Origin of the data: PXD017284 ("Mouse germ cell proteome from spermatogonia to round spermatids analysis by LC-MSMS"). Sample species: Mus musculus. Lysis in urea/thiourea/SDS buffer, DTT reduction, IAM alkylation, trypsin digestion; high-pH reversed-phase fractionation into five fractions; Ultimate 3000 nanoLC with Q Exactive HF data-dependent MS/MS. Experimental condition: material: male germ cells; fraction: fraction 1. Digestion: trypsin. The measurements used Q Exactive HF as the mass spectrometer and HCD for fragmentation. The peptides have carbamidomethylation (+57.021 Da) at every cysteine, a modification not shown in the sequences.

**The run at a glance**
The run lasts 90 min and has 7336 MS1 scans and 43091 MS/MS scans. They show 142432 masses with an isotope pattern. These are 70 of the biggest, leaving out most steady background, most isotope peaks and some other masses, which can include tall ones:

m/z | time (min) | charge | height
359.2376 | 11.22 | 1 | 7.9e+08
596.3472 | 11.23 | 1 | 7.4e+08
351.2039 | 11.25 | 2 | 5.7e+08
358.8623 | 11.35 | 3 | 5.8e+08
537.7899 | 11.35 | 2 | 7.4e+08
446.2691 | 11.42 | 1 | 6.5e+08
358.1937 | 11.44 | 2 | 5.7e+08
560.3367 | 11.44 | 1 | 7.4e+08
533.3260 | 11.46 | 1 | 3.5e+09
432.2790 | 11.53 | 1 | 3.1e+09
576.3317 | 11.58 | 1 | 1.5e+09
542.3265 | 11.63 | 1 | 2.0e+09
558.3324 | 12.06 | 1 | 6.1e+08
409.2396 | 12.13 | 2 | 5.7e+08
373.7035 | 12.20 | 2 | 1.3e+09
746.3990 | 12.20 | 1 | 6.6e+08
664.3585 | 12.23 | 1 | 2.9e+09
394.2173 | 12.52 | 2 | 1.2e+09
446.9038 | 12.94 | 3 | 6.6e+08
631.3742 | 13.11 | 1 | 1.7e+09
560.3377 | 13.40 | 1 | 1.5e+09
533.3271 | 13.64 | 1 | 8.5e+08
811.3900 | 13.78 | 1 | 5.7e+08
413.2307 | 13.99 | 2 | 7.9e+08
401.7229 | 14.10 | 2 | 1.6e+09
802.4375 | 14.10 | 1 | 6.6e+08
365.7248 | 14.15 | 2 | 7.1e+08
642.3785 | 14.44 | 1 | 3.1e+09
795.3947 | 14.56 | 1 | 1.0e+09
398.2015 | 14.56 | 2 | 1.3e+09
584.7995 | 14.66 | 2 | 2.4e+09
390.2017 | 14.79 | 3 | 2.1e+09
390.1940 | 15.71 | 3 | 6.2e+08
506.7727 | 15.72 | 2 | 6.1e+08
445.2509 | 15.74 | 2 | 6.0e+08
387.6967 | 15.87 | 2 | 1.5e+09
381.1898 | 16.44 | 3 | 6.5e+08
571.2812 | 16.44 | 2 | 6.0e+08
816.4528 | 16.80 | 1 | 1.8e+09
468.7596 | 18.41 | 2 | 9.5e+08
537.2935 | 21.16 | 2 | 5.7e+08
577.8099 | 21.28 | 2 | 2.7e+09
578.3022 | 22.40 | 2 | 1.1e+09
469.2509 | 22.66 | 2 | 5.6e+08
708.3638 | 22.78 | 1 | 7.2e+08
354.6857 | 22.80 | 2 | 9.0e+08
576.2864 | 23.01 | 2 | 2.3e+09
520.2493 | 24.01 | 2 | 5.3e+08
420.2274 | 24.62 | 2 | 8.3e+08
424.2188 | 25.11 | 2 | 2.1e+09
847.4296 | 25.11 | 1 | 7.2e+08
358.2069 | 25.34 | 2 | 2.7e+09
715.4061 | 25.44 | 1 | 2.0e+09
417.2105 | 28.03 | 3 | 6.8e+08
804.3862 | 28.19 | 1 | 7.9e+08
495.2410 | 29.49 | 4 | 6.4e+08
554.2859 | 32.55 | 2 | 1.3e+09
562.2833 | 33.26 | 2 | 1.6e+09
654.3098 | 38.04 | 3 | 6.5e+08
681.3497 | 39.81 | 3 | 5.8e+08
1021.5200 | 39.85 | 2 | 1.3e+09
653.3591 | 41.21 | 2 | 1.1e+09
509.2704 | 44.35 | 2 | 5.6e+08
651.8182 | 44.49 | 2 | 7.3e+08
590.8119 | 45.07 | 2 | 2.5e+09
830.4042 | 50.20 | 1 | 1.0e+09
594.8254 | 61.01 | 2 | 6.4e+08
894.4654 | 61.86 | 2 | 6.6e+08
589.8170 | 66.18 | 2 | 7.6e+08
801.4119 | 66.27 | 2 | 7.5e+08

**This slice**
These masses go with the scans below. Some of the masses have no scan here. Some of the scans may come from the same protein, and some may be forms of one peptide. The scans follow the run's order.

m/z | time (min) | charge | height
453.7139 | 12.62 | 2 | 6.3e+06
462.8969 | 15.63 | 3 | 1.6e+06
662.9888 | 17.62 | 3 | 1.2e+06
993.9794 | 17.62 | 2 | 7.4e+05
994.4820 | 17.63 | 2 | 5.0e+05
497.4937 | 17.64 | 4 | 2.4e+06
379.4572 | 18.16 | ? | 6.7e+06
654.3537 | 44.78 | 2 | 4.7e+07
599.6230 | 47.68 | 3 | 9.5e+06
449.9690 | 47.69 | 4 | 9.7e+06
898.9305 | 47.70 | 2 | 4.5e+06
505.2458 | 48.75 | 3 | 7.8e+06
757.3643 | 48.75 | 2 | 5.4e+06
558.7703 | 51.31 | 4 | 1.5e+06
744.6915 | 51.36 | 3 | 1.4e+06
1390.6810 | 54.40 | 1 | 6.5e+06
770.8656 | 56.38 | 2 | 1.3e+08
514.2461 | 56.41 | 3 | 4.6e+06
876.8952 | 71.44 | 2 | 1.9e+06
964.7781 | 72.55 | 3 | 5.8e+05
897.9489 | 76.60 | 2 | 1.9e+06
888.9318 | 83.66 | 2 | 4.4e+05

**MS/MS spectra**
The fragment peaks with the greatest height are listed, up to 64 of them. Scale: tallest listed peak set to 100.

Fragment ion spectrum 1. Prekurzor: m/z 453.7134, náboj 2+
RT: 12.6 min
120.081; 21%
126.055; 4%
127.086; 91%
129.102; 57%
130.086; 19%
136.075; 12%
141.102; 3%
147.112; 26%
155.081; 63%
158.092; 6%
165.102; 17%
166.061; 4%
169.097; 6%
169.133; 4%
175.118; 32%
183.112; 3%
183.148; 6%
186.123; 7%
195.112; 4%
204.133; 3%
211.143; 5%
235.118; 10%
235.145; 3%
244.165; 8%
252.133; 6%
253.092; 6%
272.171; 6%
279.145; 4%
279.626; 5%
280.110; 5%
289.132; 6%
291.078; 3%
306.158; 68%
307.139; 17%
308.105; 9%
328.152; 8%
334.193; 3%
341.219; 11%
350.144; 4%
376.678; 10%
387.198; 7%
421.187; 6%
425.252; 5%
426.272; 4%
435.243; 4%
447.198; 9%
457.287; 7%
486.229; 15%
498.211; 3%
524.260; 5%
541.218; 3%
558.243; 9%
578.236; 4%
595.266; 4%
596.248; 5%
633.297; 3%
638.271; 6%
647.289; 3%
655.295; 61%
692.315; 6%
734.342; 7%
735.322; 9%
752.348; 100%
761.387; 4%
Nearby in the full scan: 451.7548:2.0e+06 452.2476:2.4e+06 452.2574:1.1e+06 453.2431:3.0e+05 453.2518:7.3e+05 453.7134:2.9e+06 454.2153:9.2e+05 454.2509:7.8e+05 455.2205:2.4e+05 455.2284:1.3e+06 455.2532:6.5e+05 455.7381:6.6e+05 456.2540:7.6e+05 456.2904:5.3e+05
Call: GPPPHDMR (near certain, 99%)
Interpreted peaks: 175.118 -> y1, 306.158 -> y2, 421.187 -> y3, 558.243 -> y4, 279.626 -> y4^2, 655.295 -> y5, 328.152 -> y5^2, 752.348 -> y6, 376.678 -> y6^2, 155.081 -> b2, 252.133 -> b3, 158.092 -> y1-NH3, 289.132 -> y2-NH3, 541.218 -> y4-NH3, 638.271 -> y5-NH3, 734.342 -> y6-H2O, 735.322 -> y6-NH3, 127.086 -> a2, 195.112 -> internal PP, 235.118 -> internal PH, 253.092 -> internal HD, 350.144 -> internal PHD, 447.198 -> internal PPHD, 578.236 -> internal PPHDM

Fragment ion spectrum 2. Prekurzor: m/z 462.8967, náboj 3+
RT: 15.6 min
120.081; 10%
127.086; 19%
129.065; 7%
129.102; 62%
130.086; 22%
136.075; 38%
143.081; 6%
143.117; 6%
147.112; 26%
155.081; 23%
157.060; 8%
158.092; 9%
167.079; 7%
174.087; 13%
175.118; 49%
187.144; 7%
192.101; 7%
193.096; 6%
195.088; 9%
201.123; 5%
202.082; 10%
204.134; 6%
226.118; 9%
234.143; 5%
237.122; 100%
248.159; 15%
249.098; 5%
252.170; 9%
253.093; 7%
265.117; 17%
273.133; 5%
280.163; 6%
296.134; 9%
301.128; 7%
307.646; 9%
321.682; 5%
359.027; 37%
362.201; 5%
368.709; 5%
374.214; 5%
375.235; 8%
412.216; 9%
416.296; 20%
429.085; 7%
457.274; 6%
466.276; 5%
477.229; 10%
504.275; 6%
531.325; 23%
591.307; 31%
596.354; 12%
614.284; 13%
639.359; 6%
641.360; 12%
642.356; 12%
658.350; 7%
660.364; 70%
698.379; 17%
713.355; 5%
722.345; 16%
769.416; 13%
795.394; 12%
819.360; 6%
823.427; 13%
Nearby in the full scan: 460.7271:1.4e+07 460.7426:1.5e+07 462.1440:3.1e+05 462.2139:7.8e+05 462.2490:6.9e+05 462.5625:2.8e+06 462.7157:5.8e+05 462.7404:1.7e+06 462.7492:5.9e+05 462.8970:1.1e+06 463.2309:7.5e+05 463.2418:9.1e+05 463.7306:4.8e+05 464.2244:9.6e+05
Call: TGHYTLVHDNTK with an M+1 precursor (near certain, 98%)
Interpreted peaks: 147.112 -> y1, 248.159 -> y2, 362.201 -> y3, 477.229 -> y4, 614.284 -> y5, 307.646 -> y5^2, 713.355 -> y6, 296.134 -> b3, 129.102 -> y1-H2O, 130.086 -> y1-NH3, 136.075 -> imm(Y)

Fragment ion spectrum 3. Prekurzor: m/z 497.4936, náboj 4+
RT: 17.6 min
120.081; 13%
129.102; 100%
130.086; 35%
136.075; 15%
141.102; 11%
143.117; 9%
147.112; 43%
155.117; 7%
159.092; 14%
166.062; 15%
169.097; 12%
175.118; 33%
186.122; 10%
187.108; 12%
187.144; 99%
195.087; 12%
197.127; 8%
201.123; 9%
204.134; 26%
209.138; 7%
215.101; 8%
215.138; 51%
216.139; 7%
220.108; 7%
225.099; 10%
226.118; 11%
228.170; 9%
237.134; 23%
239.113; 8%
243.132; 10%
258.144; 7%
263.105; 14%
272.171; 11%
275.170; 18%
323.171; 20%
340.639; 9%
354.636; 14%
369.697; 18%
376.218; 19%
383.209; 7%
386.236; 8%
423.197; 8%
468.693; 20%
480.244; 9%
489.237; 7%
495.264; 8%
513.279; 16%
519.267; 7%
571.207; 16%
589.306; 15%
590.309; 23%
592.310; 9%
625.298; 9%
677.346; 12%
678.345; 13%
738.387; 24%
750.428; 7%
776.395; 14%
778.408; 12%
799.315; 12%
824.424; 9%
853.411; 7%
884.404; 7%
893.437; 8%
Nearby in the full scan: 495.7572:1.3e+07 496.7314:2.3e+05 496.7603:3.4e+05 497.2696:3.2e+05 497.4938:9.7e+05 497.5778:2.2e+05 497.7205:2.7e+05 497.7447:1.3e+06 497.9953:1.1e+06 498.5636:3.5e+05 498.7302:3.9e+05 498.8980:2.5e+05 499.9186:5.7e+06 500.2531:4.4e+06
Call: TLVHSSSDGHIDPQHTAGK (near certain, 99%)
Interpreted peaks: 147.112 -> y1, 204.134 -> y2, 275.170 -> y3, 376.218 -> y4, 513.279 -> y5, 738.387 -> y7, 369.697 -> y7^2, 853.411 -> y8, 215.138 -> b2, 884.404 -> b9, 625.298 -> b12^2, 129.102 -> y1-H2O, 130.086 -> y1-NH3, 186.122 -> y2-H2O, 187.108 -> y2-NH3, 258.144 -> y3-NH3, 495.264 -> y5-H2O, 197.127 -> b2-H2O, 187.144 -> a2, 423.197 -> internal DGHI

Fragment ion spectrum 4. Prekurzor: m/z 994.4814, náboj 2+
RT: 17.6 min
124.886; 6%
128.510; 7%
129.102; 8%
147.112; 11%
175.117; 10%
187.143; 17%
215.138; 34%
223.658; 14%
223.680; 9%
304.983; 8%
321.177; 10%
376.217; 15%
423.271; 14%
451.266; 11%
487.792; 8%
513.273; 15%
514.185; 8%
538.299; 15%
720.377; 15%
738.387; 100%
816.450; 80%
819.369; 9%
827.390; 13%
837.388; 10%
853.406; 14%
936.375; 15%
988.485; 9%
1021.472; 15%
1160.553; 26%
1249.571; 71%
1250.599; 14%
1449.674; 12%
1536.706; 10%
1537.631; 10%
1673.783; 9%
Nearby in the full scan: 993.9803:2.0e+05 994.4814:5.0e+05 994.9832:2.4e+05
Call: TLVHSSSDGHIDPQHTAGK with an M+1 precursor (near certain, 99%)
Interpreted peaks: 147.112 -> y1, 376.217 -> y4, 513.273 -> y5, 738.387 -> y7, 853.406 -> y8, 1449.674 -> y14, 1536.706 -> y15, 1673.783 -> y16, 837.388 -> y16^2, 215.138 -> b2, 451.266 -> b4, 538.299 -> b5, 827.390 -> b8, 1021.472 -> b10, 1249.571 -> b12, 129.102 -> y1-H2O, 720.377 -> y7-H2O, 187.143 -> a2, 423.271 -> a4

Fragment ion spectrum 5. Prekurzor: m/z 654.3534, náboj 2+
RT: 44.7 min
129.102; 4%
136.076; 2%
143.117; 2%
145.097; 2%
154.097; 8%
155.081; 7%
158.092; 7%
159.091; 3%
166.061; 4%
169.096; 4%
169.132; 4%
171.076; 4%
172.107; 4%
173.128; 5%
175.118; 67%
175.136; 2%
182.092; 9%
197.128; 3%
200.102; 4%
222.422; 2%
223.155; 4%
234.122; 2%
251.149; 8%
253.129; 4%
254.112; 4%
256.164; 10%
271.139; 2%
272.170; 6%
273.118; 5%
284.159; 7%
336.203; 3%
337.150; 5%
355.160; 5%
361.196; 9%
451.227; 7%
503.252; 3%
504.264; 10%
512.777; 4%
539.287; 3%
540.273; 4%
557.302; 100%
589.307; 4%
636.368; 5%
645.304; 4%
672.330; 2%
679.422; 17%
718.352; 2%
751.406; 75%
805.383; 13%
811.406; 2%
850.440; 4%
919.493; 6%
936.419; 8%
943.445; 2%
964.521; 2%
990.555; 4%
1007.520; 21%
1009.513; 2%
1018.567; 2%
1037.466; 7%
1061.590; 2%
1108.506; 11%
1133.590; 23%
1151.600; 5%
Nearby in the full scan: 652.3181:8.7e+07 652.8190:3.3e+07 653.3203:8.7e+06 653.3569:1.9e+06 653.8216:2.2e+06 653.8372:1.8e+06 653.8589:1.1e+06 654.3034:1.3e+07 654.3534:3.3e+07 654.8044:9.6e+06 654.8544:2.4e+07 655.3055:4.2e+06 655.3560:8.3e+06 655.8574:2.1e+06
Call: (+42.01)-AGLPVRDPAVDR (near certain, 99%)
Interpreted peaks: 175.118 -> y1, 557.302 -> y5, 672.330 -> y6, 512.777 -> y9^2, 171.076 -> b2, 284.159 -> b3, 751.406 -> b7, 919.493 -> b9, 1018.567 -> b10, 1133.590 -> b11, 158.092 -> y1-NH3, 273.118 -> y2-NH3, 539.287 -> y5-H2O, 540.273 -> y5-NH3, 811.406 -> y7-NH3, 1007.520 -> y9-NH3, 504.264 -> y9-NH3^2, 256.164 -> a3, 169.096 -> internal PA, 169.132 -> internal PV-CO, 197.128 -> internal PV
Likely also present: QAATMSEVEWR/2 at m/z 654.30, with 200.102 -> b2, 271.139 -> b3, 361.196 -> y2, 589.307 -> y4, 718.352 -> y5, 805.383 -> y6, 936.419 -> y7, 1037.466 -> y8, 1108.506 -> y9

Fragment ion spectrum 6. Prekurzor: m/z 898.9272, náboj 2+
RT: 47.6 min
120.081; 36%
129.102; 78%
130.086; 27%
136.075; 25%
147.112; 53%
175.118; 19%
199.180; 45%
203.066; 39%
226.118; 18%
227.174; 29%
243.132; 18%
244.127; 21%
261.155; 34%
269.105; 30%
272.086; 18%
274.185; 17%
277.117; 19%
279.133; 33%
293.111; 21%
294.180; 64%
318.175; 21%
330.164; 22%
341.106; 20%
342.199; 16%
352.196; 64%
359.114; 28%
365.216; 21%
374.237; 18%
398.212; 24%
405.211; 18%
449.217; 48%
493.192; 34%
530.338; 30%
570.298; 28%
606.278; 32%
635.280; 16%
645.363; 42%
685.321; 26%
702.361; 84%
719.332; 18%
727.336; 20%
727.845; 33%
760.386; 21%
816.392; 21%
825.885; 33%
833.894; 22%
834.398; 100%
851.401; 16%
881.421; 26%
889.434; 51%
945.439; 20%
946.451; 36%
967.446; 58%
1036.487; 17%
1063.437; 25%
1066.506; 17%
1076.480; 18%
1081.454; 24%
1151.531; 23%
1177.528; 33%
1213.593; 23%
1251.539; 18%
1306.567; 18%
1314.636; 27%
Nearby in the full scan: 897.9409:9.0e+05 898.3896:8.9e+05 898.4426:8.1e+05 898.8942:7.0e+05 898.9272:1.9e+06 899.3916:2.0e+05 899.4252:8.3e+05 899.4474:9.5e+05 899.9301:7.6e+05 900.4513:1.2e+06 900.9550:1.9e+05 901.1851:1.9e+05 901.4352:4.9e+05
Call: TIHMTFVPDEEVGGHK (very likely, 90%)
Interpreted peaks: 147.112 -> y1, 398.212 -> y4, 967.446 -> y9, 1066.506 -> y10, 1213.593 -> y11, 1314.636 -> y12, 352.196 -> b3, 825.885 -> b15^2, 129.102 -> y1-H2O, 130.086 -> y1-NH3, 120.081 -> imm(F)

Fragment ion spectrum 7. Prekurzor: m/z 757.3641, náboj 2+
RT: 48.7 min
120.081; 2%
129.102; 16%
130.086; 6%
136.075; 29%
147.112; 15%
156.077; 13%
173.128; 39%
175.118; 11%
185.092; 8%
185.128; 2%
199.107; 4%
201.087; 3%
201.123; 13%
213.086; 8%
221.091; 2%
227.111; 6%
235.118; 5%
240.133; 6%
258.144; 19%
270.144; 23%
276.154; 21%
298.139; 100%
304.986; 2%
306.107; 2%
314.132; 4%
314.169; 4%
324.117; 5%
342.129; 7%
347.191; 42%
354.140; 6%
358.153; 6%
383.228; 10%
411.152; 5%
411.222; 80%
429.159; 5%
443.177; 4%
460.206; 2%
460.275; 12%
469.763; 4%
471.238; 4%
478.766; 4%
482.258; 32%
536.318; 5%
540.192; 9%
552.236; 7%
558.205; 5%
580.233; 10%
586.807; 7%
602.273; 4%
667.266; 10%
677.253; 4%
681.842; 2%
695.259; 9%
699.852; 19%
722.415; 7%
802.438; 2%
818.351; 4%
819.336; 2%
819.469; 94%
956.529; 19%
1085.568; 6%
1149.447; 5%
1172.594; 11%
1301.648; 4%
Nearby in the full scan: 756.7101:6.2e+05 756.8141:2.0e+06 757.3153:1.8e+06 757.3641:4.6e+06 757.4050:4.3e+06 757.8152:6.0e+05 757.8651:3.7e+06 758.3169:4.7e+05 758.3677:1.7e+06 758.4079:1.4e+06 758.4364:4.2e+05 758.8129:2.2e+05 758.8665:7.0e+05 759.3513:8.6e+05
Call: DPESEHPSVTLFR (near certain, 99%)
Interpreted peaks: 175.118 -> y1, 536.318 -> y4, 722.415 -> y6, 819.469 -> y7, 956.529 -> y8, 478.766 -> y8^2, 1085.568 -> y9, 1172.594 -> y10, 586.807 -> y10^2, 1301.648 -> y11, 699.852 -> y12^2, 213.086 -> b2, 342.129 -> b3, 429.159 -> b4, 558.205 -> b5, 695.259 -> b6, 802.438 -> y7-NH3, 469.763 -> y8-H2O^2, 324.117 -> b3-H2O, 411.152 -> b4-H2O, 540.192 -> b5-H2O, 677.253 -> b6-H2O, 185.092 -> a2, 314.132 -> a3, 667.266 -> a6, 354.140 -> internal SEH, 443.177 -> internal PESE, 580.233 -> internal PESEH, 120.081 -> imm(F)

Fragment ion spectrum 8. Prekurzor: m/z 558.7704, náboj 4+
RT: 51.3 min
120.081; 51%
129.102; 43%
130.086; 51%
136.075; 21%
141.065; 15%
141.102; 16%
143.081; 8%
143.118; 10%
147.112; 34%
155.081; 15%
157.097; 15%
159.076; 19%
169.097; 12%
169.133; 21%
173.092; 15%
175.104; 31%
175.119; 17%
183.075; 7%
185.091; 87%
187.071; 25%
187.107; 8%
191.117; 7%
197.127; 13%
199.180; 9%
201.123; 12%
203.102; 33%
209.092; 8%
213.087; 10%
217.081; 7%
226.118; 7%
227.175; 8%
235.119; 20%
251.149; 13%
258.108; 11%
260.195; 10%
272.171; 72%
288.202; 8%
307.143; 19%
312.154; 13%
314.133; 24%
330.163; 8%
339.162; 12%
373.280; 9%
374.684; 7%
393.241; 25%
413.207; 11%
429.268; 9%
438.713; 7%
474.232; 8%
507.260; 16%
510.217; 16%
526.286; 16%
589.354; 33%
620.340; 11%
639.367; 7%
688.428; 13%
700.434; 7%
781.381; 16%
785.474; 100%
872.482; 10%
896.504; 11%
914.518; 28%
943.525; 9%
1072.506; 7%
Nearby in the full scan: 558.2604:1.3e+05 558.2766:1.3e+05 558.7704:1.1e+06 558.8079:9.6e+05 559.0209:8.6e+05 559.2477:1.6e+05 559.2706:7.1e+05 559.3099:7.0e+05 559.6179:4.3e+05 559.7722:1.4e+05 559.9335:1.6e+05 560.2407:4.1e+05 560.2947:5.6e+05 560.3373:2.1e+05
Call: APVDIHDAQAAAADEHLSICK (very likely, 90%)
Interpreted peaks: 147.112 -> y1, 307.143 -> y2, 507.260 -> y4, 620.340 -> y5, 1072.506 -> y9, 169.097 -> b2, 374.684 -> b7^2, 474.232 -> b9^2, 129.102 -> y1-H2O, 130.086 -> y1-NH3, 141.102 -> a2

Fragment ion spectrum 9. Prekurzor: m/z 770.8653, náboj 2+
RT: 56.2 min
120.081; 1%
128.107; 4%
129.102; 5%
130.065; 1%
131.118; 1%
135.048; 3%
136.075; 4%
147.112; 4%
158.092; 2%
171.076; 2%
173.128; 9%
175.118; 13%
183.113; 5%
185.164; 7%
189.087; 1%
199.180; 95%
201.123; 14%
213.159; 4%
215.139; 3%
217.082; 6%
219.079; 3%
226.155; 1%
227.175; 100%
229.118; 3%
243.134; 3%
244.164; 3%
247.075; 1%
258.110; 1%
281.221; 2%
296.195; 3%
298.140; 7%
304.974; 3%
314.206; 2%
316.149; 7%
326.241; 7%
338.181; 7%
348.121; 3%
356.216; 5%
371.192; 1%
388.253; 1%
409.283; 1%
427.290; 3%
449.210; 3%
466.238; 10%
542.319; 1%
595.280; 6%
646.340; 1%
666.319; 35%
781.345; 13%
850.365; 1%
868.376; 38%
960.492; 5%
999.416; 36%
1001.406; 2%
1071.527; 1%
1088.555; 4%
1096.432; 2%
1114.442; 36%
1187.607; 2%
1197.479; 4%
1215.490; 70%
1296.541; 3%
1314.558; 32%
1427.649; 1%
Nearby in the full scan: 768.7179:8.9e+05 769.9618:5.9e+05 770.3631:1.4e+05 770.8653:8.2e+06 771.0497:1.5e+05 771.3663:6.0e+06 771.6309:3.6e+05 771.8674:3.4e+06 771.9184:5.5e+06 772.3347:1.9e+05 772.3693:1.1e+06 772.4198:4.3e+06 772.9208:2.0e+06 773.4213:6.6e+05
Call: LLVTDMSDAEQYR (near certain, 99%)
Interpreted peaks: 175.118 -> y1, 338.181 -> y2, 466.238 -> y3, 595.280 -> y4, 666.319 -> y5, 781.345 -> y6, 868.376 -> y7, 999.416 -> y8, 1114.442 -> y9, 1215.490 -> y10, 1314.558 -> y11, 1427.649 -> y12, 227.175 -> b2, 326.241 -> b3, 427.290 -> b4, 542.319 -> b5, 158.092 -> y1-NH3, 449.210 -> y3-NH3, 850.365 -> y7-H2O, 1096.432 -> y9-H2O, 1197.479 -> y10-H2O, 1296.541 -> y11-H2O, 409.283 -> b4-H2O, 199.180 -> a2, 173.128 -> internal VT-CO, 183.113 -> internal VT-H2O, 185.164 -> internal LV-CO, 189.087 -> internal TD-CO, 201.123 -> internal VT, 213.159 -> internal LV, 217.082 -> internal TD, 219.079 -> internal MS, 247.075 -> internal DM, 258.110 -> internal EQ, 296.195 -> internal LVT-H2O, 298.140 -> internal VTD-H2O, 314.206 -> internal LVT, 316.149 -> internal VTD, 348.121 -> internal TDM, 136.075 -> imm(Y)

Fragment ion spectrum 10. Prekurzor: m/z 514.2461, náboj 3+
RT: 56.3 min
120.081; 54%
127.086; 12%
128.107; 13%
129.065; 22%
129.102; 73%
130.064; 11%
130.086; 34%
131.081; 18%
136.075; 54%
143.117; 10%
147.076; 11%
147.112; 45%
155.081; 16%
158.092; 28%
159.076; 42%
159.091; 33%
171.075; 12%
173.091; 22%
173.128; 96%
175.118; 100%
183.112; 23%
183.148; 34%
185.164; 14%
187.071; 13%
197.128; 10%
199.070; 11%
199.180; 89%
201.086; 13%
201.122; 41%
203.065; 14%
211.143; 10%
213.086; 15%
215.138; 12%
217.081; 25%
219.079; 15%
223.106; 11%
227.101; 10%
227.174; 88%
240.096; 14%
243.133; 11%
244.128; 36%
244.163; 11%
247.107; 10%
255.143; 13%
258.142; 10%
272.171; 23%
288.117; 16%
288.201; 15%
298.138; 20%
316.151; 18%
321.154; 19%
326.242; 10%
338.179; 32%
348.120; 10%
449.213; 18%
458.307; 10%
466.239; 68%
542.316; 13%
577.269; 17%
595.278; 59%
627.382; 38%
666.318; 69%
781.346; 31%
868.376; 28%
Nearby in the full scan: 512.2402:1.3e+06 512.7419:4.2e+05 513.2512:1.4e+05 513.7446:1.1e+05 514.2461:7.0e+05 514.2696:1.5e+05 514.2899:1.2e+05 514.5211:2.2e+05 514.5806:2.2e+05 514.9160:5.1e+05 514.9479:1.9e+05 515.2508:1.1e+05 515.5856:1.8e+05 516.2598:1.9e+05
The same neutral mass as scan 9, at another charge and at about the same time. Recurring here: scan 9's b5, y1, y2, y3, y4, y5, y6 and y7.
Call: LLVTDMSDAEQYR (near certain, 99%)
Interpreted peaks: 175.118 -> y1, 338.179 -> y2, 466.239 -> y3, 595.278 -> y4, 666.318 -> y5, 781.346 -> y6, 868.376 -> y7, 227.174 -> b2, 326.242 -> b3, 542.316 -> b5, 158.092 -> y1-NH3, 321.154 -> y2-NH3, 449.213 -> y3-NH3, 577.269 -> y4-H2O, 199.180 -> a2, 159.076 -> internal DA-CO, 173.091 -> internal AE-CO, 173.128 -> internal VT-CO, 183.112 -> internal VT-H2O, 187.071 -> internal DA, 199.070 -> internal TD-H2O, 201.086 -> internal AE, 201.122 -> internal VT, 203.065 -> internal SD, 217.081 -> internal TD, 219.079 -> internal MS, 298.138 -> internal VTD-H2O, 316.151 -> internal VTD, 348.120 -> internal TDM, 136.075 -> imm(Y)

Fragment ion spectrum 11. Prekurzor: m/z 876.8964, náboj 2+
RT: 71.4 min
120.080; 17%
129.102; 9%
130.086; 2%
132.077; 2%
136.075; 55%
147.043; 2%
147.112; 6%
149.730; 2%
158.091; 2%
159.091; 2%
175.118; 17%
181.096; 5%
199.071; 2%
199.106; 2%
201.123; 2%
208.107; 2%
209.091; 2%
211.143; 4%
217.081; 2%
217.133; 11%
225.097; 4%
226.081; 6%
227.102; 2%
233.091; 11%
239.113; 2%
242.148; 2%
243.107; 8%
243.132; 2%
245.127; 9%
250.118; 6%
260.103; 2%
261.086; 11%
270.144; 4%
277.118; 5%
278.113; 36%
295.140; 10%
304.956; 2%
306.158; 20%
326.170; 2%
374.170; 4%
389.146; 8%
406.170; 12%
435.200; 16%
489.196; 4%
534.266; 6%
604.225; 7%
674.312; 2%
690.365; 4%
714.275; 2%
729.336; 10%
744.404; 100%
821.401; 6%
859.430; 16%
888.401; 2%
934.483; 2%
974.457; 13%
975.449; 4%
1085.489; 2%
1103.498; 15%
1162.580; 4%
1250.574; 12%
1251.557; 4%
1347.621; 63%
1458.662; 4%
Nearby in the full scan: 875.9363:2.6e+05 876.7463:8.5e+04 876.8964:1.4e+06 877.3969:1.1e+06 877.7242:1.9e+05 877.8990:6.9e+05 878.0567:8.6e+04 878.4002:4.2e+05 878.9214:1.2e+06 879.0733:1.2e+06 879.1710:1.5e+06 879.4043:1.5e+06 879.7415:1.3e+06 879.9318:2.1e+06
Call: YNQPFEDDPLVEMR (near certain, 99%)
Interpreted peaks: 175.118 -> y1, 306.158 -> y2, 435.200 -> y3, 534.266 -> y4, 744.404 -> y6, 859.430 -> y7, 974.457 -> y8, 1103.498 -> y9, 1250.574 -> y10, 1347.621 -> y11, 674.312 -> y11^2, 278.113 -> b2, 406.170 -> b3, 158.091 -> y1-NH3, 1085.489 -> y9-H2O, 1458.662 -> y12-NH3, 729.336 -> y12-H2O^2, 260.103 -> b2-H2O, 261.086 -> b2-NH3, 389.146 -> b3-NH3, 250.118 -> a2, 211.143 -> internal PL, 217.133 -> internal PF-CO, 243.107 -> internal NQ, 245.127 -> internal PF, 277.118 -> internal FE, 326.170 -> internal DPL, 374.170 -> internal PFE, 489.196 -> internal PFED, 604.225 -> internal PFEDD, 120.080 -> imm(F), 136.075 -> imm(Y)

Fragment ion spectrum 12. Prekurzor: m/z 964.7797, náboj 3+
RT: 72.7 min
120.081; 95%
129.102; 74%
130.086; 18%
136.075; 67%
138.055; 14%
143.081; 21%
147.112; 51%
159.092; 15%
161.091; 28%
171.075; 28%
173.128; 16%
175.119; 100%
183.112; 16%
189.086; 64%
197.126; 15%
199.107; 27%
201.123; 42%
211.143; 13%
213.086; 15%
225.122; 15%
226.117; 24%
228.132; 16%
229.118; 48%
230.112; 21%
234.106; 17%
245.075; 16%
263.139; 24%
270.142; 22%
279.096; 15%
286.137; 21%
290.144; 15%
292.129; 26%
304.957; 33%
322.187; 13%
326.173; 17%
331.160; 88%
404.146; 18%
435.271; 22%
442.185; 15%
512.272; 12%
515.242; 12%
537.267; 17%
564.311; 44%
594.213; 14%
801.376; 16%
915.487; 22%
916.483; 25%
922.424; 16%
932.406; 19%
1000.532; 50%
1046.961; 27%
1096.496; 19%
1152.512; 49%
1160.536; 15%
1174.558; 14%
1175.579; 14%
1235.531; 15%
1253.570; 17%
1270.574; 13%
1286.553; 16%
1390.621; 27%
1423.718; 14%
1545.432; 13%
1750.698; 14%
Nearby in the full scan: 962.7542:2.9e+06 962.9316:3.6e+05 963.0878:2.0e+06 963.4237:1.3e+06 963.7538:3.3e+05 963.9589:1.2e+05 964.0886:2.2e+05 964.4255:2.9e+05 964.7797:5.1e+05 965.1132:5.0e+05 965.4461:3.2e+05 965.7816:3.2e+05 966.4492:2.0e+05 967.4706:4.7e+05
Call: STVDGLQVTQLNMDHTTENEDELFR (near certain, 99%)
Interpreted peaks: 175.119 -> y1, 322.187 -> y2, 435.271 -> y3, 564.311 -> y4, 922.424 -> y7, 1152.512 -> y9, 1253.570 -> y10, 1390.621 -> y11, 932.406 -> y15^2, 1046.961 -> y17^2, 1096.496 -> y18^2, 1160.536 -> y19^2, 189.086 -> b2, 171.075 -> b2-H2O, 270.142 -> b3-H2O, 161.091 -> a2, 286.137 -> internal DGL, 120.081 -> imm(F)

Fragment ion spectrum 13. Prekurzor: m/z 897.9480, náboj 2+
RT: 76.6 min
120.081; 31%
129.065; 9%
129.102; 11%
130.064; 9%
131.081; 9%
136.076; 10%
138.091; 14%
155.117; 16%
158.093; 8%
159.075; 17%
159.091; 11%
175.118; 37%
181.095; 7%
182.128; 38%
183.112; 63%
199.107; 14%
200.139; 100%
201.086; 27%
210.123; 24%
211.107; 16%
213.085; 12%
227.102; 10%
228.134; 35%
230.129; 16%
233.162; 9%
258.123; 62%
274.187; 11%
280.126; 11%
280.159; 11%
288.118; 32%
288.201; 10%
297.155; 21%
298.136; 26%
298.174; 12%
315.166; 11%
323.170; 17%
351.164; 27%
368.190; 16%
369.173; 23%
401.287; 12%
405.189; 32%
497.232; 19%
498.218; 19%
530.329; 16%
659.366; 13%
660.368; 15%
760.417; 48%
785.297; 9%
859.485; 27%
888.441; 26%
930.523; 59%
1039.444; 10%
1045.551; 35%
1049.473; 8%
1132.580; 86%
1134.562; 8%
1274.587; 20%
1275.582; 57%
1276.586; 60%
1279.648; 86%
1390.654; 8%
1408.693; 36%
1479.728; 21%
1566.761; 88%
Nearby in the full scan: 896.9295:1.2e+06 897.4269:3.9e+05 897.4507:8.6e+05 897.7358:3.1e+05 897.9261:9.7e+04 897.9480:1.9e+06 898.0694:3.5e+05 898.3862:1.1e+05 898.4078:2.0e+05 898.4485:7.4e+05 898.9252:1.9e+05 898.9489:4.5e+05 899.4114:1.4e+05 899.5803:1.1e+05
Call: QVSAEFSDAVTEEILR with an M+1 precursor (near certain, 99%)
Interpreted peaks: 175.118 -> y1, 288.201 -> y2, 401.287 -> y3, 530.329 -> y4, 659.366 -> y5, 760.417 -> y6, 859.485 -> y7, 930.523 -> y8, 1045.551 -> y9, 1132.580 -> y10, 1279.648 -> y11, 1408.693 -> y12, 1479.728 -> y13, 1566.761 -> y14, 228.134 -> b2, 315.166 -> b3, 158.093 -> y1-NH3, 210.123 -> b2-H2O, 211.107 -> b2-NH3, 297.155 -> b3-H2O, 298.136 -> b3-NH3, 368.190 -> b4-H2O, 369.173 -> b4-NH3, 497.232 -> b5-H2O, 498.218 -> b5-NH3, 200.139 -> a2, 888.441 -> prec-H2O^2, 131.081 -> internal SA-CO, 159.075 -> internal SA, 201.086 -> internal AE, 288.118 -> internal SAE, 120.081 -> imm(F), 660.368 -> y5 iso1

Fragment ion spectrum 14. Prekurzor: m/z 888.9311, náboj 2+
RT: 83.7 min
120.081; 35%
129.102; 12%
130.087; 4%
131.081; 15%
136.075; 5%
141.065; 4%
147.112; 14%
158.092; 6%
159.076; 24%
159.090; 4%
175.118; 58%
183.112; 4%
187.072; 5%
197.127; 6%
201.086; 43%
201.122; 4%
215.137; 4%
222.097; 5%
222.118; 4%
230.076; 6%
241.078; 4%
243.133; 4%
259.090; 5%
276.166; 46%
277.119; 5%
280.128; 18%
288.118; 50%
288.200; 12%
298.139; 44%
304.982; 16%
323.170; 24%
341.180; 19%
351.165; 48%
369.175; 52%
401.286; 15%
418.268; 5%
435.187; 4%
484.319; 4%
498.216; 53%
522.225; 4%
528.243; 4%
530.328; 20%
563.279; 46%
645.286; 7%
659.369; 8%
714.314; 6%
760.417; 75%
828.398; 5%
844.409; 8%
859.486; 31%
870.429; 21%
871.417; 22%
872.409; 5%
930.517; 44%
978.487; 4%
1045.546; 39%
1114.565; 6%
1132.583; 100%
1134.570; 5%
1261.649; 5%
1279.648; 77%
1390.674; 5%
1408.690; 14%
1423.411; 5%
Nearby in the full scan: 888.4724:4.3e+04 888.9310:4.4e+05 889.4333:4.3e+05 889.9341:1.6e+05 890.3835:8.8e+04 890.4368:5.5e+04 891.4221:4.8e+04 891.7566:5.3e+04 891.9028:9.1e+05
Call: (-17.03)-QVSAEFSDAVTEEILR (near certain, 99%)
Interpreted peaks: 175.118 -> y1, 288.200 -> y2, 401.286 -> y3, 530.328 -> y4, 659.369 -> y5, 760.417 -> y6, 859.486 -> y7, 930.517 -> y8, 1045.546 -> y9, 1132.583 -> y10, 1279.648 -> y11, 1408.690 -> y12, 298.139 -> b3, 369.175 -> b4, 498.216 -> b5, 645.286 -> b6, 158.092 -> y1-NH3, 1114.565 -> y10-H2O, 1261.649 -> y11-H2O, 1390.674 -> y12-H2O, 280.128 -> b3-H2O, 351.165 -> b4-H2O, 183.112 -> a2, 341.180 -> a4, 131.081 -> internal SA-CO, 141.065 -> internal SA-H2O, 159.076 -> internal SA, 187.072 -> internal DA, 201.086 -> internal AE, 201.122 -> internal VT, 215.137 -> internal EI-CO, 243.133 -> internal EI, 259.090 -> internal EE, 277.119 -> internal EF, 288.118 -> internal SAE, 435.187 -> internal SAEF, 120.081 -> imm(F)

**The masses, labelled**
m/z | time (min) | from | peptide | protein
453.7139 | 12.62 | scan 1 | GPPPHDMR | Cstf2
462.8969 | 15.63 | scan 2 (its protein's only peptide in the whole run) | TGHYTLVHDNTK with an M+1 precursor | Ogfod1 (rests on one peptide)
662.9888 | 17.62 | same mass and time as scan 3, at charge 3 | TLVHSSSDGHIDPQHTAGK | Tab3
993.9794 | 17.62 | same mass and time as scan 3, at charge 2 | TLVHSSSDGHIDPQHTAGK | Tab3
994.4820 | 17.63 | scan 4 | TLVHSSSDGHIDPQHTAGK with an M+1 precursor | Tab3
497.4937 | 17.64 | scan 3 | TLVHSSSDGHIDPQHTAGK | Tab3
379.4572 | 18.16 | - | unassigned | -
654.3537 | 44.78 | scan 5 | (+42.01)-AGLPVRDPAVDR | Cstf2
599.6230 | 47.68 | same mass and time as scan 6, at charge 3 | TIHMTFVPDEEVGGHK | Acy1
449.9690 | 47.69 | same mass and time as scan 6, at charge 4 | TIHMTFVPDEEVGGHK | Acy1
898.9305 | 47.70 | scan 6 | TIHMTFVPDEEVGGHK | Acy1
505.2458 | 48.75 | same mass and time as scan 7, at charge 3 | DPESEHPSVTLFR | Acy1
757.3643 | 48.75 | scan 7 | DPESEHPSVTLFR | Acy1
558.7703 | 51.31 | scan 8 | APVDIHDAQAAAADEHLSICK | Tab3
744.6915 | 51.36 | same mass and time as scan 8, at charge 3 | APVDIHDAQAAAADEHLSICK | Tab3
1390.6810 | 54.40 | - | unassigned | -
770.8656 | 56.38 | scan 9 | LLVTDMSDAEQYR | Hat1
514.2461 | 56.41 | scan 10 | LLVTDMSDAEQYR | Hat1
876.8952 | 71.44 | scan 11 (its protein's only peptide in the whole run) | YNQPFEDDPLVEMR | Hjurp (rests on one peptide)
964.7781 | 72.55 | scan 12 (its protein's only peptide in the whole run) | STVDGLQVTQLNMDHTTENEDELFR | Tab1 (rests on one peptide)
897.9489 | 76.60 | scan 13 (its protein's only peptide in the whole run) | QVSAEFSDAVTEEILR with an M+1 precursor | Ogfod1 (rests on one peptide)
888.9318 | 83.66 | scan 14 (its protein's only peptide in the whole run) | (-17.03)-QVSAEFSDAVTEEILR | Ogfod1 (rests on one peptide)

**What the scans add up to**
- Scans 1 and 5: 2 peptides of Cleavage stimulation factor subunit 2 (Cstf2, Q8BIQ5). These scans cover residues 2-13 and 369-376 of its 580 residues.
- Scans 2, 13 and 14: 2 peptides of Prolyl 3-hydroxylase OGFOD1 (Ogfod1, Q3U0K8). These scans cover residues 21-36 and 447-458 of its 545 residues.
- Scans 3, 4 and 8: 2 peptides of TGF-beta-activated kinase 1 and MAP3K7-binding protein 3 (Tab3, Q571K4). These scans cover residues 97-115 and 654-674 of its 716 residues.
- Scans 6 and 7: 2 peptides of Aminoacylase-1 (Acy1, Q99JW2). These scans cover residues 5-17 and 138-153 of its 408 residues.